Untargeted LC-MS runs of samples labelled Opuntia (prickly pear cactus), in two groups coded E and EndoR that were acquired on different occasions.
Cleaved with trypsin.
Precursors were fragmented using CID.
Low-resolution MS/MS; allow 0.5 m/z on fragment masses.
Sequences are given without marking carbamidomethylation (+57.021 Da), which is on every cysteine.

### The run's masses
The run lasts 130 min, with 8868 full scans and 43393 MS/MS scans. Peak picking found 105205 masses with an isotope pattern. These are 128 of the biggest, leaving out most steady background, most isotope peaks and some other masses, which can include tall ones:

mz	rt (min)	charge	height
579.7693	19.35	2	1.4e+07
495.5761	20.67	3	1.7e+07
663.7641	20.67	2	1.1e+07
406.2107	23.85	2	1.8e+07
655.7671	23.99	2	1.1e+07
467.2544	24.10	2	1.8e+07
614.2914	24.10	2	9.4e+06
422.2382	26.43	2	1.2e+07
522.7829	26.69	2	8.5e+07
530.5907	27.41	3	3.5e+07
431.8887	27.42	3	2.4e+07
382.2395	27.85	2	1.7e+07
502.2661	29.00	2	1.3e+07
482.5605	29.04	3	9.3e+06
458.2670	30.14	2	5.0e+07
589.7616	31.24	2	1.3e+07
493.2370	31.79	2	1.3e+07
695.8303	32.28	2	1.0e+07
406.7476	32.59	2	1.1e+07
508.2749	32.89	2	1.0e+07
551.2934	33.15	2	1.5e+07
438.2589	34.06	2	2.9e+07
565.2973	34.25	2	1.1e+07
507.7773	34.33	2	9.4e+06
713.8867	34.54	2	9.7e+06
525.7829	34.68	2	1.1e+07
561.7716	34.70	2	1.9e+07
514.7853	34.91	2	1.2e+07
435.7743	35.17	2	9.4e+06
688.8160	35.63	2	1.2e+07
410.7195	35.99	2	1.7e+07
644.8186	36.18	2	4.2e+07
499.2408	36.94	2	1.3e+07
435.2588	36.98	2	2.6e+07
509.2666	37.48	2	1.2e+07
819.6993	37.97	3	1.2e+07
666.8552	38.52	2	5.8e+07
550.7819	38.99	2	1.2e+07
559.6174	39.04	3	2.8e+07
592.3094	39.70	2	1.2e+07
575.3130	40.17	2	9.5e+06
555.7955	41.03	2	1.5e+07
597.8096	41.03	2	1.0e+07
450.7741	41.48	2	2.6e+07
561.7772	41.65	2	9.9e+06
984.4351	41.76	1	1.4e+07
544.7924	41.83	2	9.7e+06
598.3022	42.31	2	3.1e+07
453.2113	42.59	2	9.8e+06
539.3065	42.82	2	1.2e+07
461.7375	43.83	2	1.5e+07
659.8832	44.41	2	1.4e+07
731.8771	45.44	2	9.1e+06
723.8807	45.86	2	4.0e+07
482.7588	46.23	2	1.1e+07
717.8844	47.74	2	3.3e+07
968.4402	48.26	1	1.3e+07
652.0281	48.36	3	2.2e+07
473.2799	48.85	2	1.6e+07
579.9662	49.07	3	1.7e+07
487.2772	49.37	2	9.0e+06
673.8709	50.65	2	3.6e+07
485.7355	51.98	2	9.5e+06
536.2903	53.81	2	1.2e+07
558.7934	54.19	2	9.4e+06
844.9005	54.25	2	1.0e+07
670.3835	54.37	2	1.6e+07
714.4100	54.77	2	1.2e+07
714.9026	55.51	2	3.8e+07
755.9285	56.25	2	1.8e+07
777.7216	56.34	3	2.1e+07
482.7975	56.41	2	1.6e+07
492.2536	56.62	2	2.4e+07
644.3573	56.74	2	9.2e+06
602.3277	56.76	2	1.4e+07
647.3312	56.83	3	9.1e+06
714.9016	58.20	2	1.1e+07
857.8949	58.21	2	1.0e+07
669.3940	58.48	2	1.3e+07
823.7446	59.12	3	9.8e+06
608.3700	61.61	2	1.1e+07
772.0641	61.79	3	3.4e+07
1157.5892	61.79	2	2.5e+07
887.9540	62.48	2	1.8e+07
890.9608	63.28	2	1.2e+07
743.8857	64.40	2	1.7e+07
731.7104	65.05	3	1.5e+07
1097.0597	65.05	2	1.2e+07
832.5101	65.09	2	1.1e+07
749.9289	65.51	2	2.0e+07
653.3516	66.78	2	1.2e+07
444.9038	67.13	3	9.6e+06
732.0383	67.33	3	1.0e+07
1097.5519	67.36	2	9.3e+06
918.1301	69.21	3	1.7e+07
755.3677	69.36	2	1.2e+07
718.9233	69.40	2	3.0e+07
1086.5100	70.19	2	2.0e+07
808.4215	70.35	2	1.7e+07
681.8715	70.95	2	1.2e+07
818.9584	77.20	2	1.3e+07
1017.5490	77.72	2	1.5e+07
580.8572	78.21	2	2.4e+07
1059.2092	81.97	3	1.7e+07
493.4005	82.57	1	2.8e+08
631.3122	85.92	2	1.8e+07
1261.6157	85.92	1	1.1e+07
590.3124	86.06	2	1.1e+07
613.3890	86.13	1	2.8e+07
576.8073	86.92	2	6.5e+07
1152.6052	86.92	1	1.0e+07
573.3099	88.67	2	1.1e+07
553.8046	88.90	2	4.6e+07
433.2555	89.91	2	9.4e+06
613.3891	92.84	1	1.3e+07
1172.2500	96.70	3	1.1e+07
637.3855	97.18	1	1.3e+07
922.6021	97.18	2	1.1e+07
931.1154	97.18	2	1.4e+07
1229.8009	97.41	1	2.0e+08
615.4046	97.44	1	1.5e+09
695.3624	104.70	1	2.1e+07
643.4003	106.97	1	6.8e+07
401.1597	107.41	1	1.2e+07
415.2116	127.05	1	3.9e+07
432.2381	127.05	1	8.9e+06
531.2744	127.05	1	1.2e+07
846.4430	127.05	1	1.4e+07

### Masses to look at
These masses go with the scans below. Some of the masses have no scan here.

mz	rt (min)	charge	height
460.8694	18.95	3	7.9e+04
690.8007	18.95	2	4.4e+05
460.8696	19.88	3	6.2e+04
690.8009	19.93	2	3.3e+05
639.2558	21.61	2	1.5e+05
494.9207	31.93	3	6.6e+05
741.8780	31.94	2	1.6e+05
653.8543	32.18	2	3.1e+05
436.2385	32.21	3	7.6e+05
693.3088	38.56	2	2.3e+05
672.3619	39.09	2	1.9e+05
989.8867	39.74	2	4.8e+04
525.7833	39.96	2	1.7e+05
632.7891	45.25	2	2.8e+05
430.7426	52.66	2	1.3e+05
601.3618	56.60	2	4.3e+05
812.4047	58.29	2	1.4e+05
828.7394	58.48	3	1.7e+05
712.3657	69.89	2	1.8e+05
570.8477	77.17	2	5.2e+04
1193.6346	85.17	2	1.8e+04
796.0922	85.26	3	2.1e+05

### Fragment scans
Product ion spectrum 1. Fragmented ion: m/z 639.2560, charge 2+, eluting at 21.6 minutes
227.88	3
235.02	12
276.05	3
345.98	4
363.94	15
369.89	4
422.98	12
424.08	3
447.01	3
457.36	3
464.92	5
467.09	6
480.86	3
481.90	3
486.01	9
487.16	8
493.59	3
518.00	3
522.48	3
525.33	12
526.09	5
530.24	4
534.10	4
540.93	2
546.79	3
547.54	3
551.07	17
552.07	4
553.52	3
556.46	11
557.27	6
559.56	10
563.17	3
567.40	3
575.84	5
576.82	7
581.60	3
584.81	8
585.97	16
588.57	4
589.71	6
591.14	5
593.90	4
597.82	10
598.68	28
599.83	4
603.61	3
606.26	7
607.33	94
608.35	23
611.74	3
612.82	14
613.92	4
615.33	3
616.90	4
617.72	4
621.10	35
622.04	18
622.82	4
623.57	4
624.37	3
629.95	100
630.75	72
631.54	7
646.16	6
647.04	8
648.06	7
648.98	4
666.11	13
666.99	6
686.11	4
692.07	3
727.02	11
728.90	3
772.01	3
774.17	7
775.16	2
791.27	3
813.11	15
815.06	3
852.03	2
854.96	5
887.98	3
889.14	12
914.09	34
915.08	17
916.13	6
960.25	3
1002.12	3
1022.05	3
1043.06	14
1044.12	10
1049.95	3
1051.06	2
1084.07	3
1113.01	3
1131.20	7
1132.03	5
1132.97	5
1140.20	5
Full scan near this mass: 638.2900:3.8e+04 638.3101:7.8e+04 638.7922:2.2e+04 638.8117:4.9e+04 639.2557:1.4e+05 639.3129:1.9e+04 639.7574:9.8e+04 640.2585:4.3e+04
Explained peaks:
276.05: y2
422.98: y3
551.07: y4
666.11: y5
813.11: y6
914.09: y7
235.02: b2
363.94: b3
464.92: b4
727.02: b6
1002.12: b8
1131.20: b9
534.10: y4-NH3
345.98: b3-H2O
447.01: b4-H2O
593.90: b5-H2O
629.95: p-H2O 2+
424.08: y3 13C
552.07: y4 13C
666.99: y5 13C
915.08: y7 13C
1132.03: b9 13C
Candidate peptides:
#1 M(ox)SETM(ox)DQFEK (prob. 99%)

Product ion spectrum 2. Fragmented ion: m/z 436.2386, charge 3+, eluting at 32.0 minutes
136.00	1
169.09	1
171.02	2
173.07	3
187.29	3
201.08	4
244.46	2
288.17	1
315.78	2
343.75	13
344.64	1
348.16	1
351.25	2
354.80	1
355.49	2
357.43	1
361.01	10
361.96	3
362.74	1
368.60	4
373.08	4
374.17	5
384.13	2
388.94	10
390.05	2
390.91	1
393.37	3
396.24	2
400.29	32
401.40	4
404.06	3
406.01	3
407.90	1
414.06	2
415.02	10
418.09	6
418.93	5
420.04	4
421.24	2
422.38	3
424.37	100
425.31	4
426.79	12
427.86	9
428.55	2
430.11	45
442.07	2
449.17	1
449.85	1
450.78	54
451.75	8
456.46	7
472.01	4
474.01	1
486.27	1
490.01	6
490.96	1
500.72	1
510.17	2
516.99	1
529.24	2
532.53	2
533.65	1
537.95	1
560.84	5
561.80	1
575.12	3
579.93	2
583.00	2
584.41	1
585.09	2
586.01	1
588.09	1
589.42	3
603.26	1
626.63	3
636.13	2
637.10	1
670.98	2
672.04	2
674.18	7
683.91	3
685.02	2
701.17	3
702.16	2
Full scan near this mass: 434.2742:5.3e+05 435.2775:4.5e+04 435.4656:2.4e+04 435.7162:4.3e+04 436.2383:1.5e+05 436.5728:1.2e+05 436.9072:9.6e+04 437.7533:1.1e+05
Explained peaks:
343.75: y6 2+
400.29: y7 2+
450.78: y8 2+
560.84: y10 2+
589.42: y11 2+
424.37: b8 2+
430.11: p-H2O 3+
Candidate peptides:
#1 EGGYTLNISKPK (prob. 99%)

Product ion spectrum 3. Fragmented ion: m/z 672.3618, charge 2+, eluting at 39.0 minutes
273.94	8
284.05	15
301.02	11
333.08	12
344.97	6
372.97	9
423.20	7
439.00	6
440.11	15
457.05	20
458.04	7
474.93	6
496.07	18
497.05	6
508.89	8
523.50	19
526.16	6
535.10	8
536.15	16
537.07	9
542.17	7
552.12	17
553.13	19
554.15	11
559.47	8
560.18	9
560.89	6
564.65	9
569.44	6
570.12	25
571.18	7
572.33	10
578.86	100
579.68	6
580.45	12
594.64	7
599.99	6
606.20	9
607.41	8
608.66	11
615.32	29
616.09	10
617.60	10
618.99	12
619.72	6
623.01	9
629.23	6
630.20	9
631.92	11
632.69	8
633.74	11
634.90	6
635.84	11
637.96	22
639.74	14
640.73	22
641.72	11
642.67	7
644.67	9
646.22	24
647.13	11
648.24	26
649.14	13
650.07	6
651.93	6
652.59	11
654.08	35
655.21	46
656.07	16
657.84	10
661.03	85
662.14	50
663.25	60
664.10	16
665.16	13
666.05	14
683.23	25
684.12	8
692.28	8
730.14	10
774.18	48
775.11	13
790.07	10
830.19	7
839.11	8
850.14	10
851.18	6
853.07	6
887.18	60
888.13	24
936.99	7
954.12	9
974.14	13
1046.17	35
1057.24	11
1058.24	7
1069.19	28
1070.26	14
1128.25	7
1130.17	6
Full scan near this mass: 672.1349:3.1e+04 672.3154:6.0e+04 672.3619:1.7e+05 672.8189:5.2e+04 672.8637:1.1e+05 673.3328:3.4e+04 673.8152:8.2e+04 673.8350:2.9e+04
Explained peaks:
661.03: y6
774.18: y7
887.18: y8
564.65: y11 2+
457.05: b5
570.12: b6
683.23: b7
439.00: b5-H2O
440.11: b5-NH3
552.12: b6-H2O
553.13: b6-NH3
542.17: a6
663.25: p-H2O 2+
458.04: b5 13C
571.18: b6 13C
684.12: b7 13C
775.11: y7 13C
888.13: y8 13C
Candidate peptides:
#1 TNAGILLPESSNK (prob. 70%)
#2 something else (prob. 30%)

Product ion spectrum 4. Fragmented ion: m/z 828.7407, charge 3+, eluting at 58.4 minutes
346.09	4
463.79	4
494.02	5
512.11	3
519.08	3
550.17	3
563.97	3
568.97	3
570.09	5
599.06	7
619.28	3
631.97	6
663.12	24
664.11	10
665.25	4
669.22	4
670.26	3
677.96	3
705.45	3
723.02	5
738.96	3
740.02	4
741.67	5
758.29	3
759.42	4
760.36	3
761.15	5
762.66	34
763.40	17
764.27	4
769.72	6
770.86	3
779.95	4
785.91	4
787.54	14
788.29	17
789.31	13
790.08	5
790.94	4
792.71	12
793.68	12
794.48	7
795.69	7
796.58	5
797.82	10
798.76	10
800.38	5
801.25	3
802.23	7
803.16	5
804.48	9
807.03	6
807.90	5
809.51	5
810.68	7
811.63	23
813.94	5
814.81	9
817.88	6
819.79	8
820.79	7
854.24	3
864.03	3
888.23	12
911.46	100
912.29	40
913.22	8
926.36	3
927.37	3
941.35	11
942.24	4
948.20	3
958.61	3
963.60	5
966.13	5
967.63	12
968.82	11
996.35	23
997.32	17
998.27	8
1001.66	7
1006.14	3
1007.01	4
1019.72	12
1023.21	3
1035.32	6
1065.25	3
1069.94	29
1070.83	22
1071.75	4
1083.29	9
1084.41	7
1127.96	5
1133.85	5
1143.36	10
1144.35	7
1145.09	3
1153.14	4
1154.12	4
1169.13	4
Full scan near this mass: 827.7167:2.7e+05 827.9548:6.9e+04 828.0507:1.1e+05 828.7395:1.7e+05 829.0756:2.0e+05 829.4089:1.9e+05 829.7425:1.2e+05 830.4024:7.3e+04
Explained peaks:
911.46: y17 2+
1069.94: y20 2+
1143.36: y21 2+
762.66: y21 3+
346.09: b3
996.35: b19 2+ or y19 2+
Candidate peptides:
#1 VVM(ox)FGLPGAYTGVCSAQHVPSYK (prob. 70%)
#2 something else (prob. 30%)

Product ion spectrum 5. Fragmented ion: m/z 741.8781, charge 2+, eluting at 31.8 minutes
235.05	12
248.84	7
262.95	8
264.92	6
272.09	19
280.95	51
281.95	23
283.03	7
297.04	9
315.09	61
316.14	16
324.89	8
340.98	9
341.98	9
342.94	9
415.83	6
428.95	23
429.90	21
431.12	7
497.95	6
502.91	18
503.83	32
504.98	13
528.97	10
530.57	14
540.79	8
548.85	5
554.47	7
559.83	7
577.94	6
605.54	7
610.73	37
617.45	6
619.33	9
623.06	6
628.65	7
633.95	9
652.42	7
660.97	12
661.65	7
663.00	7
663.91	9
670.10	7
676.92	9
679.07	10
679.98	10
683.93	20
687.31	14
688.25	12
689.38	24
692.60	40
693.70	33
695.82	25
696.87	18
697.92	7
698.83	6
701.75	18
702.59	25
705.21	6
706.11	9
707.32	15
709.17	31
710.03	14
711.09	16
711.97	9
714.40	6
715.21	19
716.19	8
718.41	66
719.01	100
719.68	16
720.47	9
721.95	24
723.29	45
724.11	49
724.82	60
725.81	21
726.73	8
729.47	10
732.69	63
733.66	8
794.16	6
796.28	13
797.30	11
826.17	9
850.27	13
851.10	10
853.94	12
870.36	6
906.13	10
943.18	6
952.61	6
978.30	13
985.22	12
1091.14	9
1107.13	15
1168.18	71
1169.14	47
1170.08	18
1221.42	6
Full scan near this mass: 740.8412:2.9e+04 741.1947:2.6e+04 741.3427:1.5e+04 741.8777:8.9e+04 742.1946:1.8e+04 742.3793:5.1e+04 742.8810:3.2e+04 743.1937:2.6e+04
Explained peaks:
315.09: y3
687.31: y6
850.27: y7
978.30: y8
1107.13: y9
610.73: y10 2+
692.60: y11 2+
262.95: b2
796.28: b6
1168.18: b9
297.04: y3-H2O
670.10: y6-NH3
732.69: p-H2O 2+
1169.14: b9 13C
Candidate peptides:
#1 VYIEQYEKDPAK (prob. 99%)

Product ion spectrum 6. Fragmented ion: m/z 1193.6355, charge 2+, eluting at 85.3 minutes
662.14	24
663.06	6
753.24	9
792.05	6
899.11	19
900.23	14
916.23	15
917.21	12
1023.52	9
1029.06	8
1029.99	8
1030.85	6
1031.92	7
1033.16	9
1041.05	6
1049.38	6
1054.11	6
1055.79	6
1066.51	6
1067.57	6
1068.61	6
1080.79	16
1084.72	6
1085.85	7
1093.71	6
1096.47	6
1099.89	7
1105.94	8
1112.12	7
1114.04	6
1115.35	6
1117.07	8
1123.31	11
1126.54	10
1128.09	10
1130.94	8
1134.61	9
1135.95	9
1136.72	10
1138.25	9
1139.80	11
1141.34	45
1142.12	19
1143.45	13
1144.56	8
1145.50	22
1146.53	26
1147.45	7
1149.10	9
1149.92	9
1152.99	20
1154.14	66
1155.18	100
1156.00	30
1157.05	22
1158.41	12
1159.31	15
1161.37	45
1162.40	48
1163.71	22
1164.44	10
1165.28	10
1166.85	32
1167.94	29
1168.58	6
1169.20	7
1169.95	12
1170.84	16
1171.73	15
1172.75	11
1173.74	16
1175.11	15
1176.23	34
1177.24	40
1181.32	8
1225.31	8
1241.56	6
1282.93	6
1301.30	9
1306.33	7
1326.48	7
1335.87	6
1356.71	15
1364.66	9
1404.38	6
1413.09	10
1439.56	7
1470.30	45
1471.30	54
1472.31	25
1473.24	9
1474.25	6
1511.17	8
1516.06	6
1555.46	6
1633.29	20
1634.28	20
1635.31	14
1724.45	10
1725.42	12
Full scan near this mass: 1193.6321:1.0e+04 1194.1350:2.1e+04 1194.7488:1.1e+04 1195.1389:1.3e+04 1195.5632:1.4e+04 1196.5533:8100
Explained peaks:
662.14: y6
1161.37: y10
1470.30: y13
753.24: b7
916.23: b8
1126.54: b10
1143.45: y10-H2O
663.06: y6 13C
1144.56: y10-H2O 13C
Candidate peptides:
#1 LLLGENLYPLVEQLEPEM(ox)AAK (prob. 90%)

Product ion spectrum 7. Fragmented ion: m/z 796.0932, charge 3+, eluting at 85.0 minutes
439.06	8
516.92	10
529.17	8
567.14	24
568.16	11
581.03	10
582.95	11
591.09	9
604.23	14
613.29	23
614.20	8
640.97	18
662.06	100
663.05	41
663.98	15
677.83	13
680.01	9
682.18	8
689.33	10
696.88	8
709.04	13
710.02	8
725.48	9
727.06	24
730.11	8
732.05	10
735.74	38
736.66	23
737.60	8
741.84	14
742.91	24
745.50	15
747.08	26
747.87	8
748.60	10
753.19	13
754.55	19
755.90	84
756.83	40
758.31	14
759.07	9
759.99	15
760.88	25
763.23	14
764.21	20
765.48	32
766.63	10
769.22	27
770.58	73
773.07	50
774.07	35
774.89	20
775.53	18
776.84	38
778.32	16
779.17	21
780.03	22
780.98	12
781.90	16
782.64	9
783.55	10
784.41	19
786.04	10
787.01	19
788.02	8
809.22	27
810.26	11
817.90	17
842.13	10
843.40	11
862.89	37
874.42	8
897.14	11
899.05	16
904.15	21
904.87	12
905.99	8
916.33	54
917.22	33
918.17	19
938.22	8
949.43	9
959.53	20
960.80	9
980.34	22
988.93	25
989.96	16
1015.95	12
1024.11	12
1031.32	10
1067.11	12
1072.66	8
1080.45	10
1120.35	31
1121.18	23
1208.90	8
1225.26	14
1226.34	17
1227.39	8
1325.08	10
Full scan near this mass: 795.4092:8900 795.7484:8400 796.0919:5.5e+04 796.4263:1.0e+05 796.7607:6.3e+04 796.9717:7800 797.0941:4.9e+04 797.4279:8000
Explained peaks:
662.06: y6
735.74: y13 2+
1024.11: y18 2+
916.33: b8
862.89: b15 2+
1120.35: b20 2+
663.05: y6 13C
917.22: b8 13C
Candidate peptides:
#1 LLLGENLYPLVEQLEPEM(ox)AAK (prob. 90%)

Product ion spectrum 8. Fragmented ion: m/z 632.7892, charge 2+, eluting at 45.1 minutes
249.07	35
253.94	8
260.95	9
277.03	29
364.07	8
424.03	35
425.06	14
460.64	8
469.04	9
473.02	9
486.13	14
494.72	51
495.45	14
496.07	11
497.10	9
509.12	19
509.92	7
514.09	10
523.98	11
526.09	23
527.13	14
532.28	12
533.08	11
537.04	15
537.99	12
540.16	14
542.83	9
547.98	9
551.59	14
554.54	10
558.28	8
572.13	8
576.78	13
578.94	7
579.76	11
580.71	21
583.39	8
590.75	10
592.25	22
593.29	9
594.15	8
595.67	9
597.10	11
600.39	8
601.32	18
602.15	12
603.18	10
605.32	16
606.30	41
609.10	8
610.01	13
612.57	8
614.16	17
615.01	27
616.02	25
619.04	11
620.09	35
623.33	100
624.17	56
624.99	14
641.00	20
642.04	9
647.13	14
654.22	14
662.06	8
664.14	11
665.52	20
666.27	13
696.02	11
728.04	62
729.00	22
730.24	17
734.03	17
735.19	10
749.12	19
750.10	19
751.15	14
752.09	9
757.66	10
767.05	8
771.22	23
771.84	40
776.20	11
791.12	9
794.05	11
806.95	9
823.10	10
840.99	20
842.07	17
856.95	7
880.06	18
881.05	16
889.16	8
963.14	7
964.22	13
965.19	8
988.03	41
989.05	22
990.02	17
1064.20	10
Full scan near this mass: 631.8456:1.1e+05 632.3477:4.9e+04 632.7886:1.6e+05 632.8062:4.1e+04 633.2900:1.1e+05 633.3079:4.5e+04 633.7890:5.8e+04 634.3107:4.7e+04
Explained peaks:
469.04: y3
526.09: y4
641.00: y5
728.04: y6
840.99: y7
988.03: y8
494.72: y8 2+
277.03: b2
424.03: b3
537.04: b4
249.07: a2
509.12: a4 or y4-NH3
623.33: p-H2O 2+
425.06: b3 13C
642.04: y5 13C
729.00: y6 13C
989.05: y8 13C
Candidate peptides:
#1 YIFLSDGM(ox)M(ox)R (prob. 99%)

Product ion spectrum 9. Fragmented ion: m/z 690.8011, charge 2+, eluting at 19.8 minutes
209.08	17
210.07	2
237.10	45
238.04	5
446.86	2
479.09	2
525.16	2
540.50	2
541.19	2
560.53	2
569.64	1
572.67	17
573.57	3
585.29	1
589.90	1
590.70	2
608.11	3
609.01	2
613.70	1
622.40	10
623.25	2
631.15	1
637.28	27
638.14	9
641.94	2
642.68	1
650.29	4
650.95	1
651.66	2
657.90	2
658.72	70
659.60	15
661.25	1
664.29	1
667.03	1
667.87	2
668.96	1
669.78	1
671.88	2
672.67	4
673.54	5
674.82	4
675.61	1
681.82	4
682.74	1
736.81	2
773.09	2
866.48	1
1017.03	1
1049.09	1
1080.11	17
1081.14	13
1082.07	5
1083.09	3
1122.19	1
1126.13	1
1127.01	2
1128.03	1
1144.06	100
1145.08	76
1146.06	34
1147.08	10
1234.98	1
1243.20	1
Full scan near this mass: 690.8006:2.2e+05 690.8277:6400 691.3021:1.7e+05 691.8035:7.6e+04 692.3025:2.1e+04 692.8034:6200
Explained peaks:
479.09: y4
608.11: y5
1144.06: y9
572.67: y9 2+
622.40: y10 2+
237.10: b2
209.08: a2
681.82: p-H2O 2+
1145.08: y9 13C
Candidate peptides:
#1 HVPM(ox)YEEM(ox)ANK (prob. 99%)

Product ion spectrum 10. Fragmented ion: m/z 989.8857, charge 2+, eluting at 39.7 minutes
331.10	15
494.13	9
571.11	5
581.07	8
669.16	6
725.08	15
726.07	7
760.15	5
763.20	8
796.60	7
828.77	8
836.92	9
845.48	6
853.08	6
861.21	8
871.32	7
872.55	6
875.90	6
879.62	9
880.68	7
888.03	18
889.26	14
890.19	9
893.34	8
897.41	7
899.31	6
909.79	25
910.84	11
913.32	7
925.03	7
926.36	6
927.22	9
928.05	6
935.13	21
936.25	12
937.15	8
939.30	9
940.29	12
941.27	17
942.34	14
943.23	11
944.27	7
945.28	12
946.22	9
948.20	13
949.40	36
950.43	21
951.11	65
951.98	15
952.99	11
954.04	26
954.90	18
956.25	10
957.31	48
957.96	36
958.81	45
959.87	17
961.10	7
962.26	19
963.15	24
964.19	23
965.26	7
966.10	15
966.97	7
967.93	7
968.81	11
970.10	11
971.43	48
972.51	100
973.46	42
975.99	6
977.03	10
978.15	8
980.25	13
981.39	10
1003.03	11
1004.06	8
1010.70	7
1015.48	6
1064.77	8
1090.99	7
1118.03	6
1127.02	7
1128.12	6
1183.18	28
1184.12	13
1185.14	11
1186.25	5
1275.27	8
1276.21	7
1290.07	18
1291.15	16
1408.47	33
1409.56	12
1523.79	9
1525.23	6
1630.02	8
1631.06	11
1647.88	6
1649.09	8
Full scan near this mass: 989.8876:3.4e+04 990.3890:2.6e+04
Explained peaks:
331.10: y3
494.13: y4
581.07: y5
725.08: y7
888.03: y8
1003.03: y9
1118.03: y10
1290.07: y12
879.62: y16 2+
861.21: b8
975.99: b9
1090.99: b10
957.96: b9-H2O
726.07: y7 13C
1004.06: y9 13C
1291.15: y12 13C
Candidate peptides:
#1 YGSFSM(ox)GDDDYGSSYPSK (prob. 90%)

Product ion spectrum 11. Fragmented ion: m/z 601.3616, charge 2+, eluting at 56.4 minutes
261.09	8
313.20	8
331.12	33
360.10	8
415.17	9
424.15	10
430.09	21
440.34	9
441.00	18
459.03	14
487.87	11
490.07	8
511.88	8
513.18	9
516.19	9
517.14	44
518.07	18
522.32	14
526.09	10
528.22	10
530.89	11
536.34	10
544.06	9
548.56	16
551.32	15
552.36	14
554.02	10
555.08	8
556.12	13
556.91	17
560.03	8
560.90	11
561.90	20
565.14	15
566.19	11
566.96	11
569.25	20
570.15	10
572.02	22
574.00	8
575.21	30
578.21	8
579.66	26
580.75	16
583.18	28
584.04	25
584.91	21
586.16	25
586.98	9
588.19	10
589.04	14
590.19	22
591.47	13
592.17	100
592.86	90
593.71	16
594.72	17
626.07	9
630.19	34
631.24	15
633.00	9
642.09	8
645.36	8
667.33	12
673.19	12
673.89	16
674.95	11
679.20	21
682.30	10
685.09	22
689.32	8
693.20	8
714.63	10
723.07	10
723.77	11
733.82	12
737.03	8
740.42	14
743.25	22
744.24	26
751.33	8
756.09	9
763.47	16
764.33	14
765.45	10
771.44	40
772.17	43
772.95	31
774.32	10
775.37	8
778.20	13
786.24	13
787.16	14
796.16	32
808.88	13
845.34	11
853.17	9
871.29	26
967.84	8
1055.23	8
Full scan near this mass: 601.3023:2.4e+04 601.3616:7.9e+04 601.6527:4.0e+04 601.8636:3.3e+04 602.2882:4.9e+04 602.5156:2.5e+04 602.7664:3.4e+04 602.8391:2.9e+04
Explained peaks:
331.12: y3
430.09: y4
517.14: y5
630.19: y6
743.25: y7
459.03: b5
572.02: b6
685.09: b7
772.17: b8
313.20: y3-H2O
441.00: b5-H2O
871.29: b9 or y8
592.17: p-H2O 2+
518.07: y5 13C
631.24: y6 13C
Candidate peptides:
#1 ASATQIISVALK (prob. 99%)

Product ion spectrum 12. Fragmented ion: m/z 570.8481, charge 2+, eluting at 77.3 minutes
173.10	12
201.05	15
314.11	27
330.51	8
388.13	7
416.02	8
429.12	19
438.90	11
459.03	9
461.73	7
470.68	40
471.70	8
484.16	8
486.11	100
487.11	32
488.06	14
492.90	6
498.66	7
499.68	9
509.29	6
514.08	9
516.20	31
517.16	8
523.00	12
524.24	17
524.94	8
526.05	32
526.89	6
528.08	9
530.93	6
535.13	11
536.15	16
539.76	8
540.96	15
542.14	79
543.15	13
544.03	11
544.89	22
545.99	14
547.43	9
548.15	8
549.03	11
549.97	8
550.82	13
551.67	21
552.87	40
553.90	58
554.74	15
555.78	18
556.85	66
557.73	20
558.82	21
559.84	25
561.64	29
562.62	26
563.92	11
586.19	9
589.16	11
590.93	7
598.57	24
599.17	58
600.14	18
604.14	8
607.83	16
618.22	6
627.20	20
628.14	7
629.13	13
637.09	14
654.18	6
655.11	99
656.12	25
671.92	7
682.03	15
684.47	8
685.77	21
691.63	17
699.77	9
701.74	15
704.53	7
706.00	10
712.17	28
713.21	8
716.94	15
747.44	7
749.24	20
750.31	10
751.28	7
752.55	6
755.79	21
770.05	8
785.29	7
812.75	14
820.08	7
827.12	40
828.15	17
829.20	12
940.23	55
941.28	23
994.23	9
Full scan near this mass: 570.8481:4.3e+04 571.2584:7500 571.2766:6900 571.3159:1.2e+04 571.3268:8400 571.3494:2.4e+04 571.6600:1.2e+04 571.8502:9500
Explained peaks:
486.11: y4
599.17: y5
712.17: y6
827.12: y7
940.23: y8
470.68: y8 2+
201.05: b2
314.11: b3
429.12: b4
542.14: b5
655.11: b6
994.23: b9
637.09: b6-H2O
561.64: p-H2O 2+
487.11: y4 13C
543.15: b5 13C
600.14: y5 13C
656.12: b6 13C
713.21: y6 13C
828.15: y7 13C
941.28: y8 13C
Candidate peptides:
#1 SLIDLLPEIK (prob. 99%)

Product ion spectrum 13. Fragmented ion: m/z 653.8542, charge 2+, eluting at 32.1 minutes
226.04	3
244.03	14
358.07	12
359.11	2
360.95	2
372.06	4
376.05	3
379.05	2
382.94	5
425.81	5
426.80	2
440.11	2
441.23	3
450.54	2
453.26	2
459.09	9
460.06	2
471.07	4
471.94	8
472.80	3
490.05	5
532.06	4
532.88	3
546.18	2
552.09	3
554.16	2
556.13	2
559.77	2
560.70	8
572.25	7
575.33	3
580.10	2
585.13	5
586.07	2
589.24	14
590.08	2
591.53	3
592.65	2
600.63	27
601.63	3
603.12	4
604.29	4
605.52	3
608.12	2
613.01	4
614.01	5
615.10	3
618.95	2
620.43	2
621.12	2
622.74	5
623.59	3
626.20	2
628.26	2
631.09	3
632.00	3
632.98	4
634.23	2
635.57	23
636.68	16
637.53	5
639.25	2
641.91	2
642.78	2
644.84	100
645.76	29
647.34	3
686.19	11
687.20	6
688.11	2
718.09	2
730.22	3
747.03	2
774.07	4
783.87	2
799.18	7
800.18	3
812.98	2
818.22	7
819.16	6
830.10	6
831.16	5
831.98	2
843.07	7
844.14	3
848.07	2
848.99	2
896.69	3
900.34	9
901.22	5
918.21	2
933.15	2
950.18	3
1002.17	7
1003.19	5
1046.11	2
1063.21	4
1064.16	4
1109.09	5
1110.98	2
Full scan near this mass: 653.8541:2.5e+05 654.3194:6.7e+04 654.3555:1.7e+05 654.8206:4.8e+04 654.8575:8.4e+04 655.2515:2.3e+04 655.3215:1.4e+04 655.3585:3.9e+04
Explained peaks:
244.03: y2
372.06: y3
459.09: y4
572.25: y5
686.19: y6
900.34: y8
589.24: y11 2+
621.12: b6
490.05: b5-H2O
603.12: b6-H2O
718.09: b7-NH3
644.84: p-H2O 2+
460.06: y4 13C
687.20: y6 13C
901.22: y8 13C
Candidate peptides:
#1 EGGYTLNISKPK (prob. 99%)

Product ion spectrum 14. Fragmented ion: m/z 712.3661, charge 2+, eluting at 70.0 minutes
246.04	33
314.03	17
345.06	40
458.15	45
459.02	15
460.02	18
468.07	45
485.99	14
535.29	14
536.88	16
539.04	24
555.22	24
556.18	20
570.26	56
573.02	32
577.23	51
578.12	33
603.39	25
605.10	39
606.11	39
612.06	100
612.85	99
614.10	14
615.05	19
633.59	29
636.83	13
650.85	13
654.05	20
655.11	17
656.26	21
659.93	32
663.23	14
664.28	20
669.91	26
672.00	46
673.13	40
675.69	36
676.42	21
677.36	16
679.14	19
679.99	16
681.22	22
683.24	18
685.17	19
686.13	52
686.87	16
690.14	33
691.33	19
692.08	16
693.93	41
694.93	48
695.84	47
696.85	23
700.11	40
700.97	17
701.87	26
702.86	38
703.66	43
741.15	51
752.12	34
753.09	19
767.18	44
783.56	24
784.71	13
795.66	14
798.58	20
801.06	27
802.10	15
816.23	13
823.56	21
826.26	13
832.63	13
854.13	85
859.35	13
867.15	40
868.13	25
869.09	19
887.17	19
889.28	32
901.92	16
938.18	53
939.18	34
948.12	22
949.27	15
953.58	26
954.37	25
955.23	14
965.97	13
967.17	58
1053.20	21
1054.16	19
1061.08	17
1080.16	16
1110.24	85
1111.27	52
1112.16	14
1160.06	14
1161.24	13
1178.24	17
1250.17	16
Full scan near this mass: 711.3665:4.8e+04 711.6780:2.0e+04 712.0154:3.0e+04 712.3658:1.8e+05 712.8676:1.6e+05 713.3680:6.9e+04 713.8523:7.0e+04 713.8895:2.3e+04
Explained peaks:
246.04: y2
345.06: y3
458.15: y4
605.10: y5
752.12: y6
867.15: y7
938.18: y8
1053.20: y9
1110.24: y10
612.06: y11 2+
314.03: b3
485.99: b5
672.00: b7
965.97: b9
1178.24: b11
539.04: b6-H2O
654.05: b7-H2O
801.06: b8-H2O
948.12: b9-H2O
459.02: y4 13C
753.09: y6 13C
802.10: b8-H2O 13C
868.13: y7 13C
939.18: y8 13C
949.27: b9-H2O 13C
1111.27: y10 13C
Candidate peptides:
#1 EAIGDADFFLVAR (prob. 99%)

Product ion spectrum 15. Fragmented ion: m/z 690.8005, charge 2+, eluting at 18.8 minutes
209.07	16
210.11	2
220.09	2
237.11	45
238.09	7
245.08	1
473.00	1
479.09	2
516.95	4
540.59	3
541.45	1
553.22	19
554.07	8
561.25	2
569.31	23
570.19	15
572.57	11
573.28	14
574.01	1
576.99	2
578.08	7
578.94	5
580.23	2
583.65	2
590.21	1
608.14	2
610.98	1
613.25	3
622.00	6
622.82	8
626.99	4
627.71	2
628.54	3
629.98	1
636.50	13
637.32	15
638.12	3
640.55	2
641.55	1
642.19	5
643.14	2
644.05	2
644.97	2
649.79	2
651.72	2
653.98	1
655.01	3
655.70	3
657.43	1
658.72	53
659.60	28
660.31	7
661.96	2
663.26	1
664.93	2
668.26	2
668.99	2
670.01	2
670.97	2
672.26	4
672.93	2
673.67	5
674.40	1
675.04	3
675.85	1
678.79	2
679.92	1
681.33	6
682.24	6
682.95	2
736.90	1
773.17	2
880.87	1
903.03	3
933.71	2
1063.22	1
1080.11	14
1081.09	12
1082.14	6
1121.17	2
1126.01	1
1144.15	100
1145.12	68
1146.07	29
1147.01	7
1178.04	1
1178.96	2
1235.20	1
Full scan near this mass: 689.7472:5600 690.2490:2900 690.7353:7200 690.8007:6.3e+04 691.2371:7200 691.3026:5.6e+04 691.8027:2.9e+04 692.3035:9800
Same precursor as scan 9. Recurring here: scan 9's b2, y9 and y9 2+.
Explained peaks:
1144.15: y9
572.57: y9 2+
237.11: b2
209.07: a2
1145.12: y9 13C
Candidate peptides:
#1 HVPM(ox)YEEM(ox)ANK (prob. 98%)

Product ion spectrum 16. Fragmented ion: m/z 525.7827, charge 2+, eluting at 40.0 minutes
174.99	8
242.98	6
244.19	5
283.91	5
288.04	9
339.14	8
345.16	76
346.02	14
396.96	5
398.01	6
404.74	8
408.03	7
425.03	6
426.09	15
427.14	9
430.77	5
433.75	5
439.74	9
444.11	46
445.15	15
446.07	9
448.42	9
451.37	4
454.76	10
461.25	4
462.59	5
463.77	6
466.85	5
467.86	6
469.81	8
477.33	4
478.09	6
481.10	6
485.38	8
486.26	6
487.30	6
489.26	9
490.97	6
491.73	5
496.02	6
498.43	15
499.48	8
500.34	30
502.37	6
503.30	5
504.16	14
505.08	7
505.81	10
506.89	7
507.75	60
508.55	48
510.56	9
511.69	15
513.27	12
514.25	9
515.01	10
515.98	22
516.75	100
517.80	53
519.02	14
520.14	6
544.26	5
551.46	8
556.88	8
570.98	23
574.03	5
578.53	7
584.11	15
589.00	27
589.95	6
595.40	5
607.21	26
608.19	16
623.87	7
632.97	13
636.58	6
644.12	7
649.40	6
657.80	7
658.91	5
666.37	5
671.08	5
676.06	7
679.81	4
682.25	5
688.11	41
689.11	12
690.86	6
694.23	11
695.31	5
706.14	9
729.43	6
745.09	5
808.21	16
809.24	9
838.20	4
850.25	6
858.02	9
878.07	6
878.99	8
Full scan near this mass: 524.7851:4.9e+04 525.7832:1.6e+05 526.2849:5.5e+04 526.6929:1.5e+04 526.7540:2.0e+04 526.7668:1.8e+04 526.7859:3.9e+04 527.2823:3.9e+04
Explained peaks:
174.99: y1
288.04: y2
345.16: y3
694.23: y6
808.21: y7
404.74: y7 2+
242.98: b2
706.14: b6
426.09: b4-H2O
444.11: y4 or b4
607.21: y5 or b5
516.75: p-H2O 2+
695.31: y6 13C
809.24: y7 13C
Candidate peptides:
#1 ELNSYVGLR (prob. 99%)

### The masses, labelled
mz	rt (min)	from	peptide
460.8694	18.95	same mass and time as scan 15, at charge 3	HVPM(ox)YEEM(ox)ANK
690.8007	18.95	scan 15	HVPM(ox)YEEM(ox)ANK
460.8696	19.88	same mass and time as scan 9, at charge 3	HVPM(ox)YEEM(ox)ANK
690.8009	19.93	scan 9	HVPM(ox)YEEM(ox)ANK
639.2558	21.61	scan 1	M(ox)SETM(ox)DQFEK
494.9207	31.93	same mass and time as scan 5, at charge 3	VYIEQYEKDPAK
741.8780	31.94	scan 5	VYIEQYEKDPAK
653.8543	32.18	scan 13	EGGYTLNISKPK
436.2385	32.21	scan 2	EGGYTLNISKPK
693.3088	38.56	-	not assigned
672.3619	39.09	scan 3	TNAGILLPESSNK (uncertain)
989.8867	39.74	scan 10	YGSFSM(ox)GDDDYGSSYPSK
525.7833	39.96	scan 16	ELNSYVGLR
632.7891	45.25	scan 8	YIFLSDGM(ox)M(ox)R
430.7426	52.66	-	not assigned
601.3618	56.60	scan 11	ASATQIISVALK
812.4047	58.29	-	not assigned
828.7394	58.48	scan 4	VVM(ox)FGLPGAYTGVCSAQHVPSYK (uncertain)
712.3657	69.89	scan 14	EAIGDADFFLVAR
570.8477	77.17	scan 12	SLIDLLPEIK
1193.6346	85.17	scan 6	LLLGENLYPLVEQLEPEM(ox)AAK
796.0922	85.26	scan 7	LLLGENLYPLVEQLEPEM(ox)AAK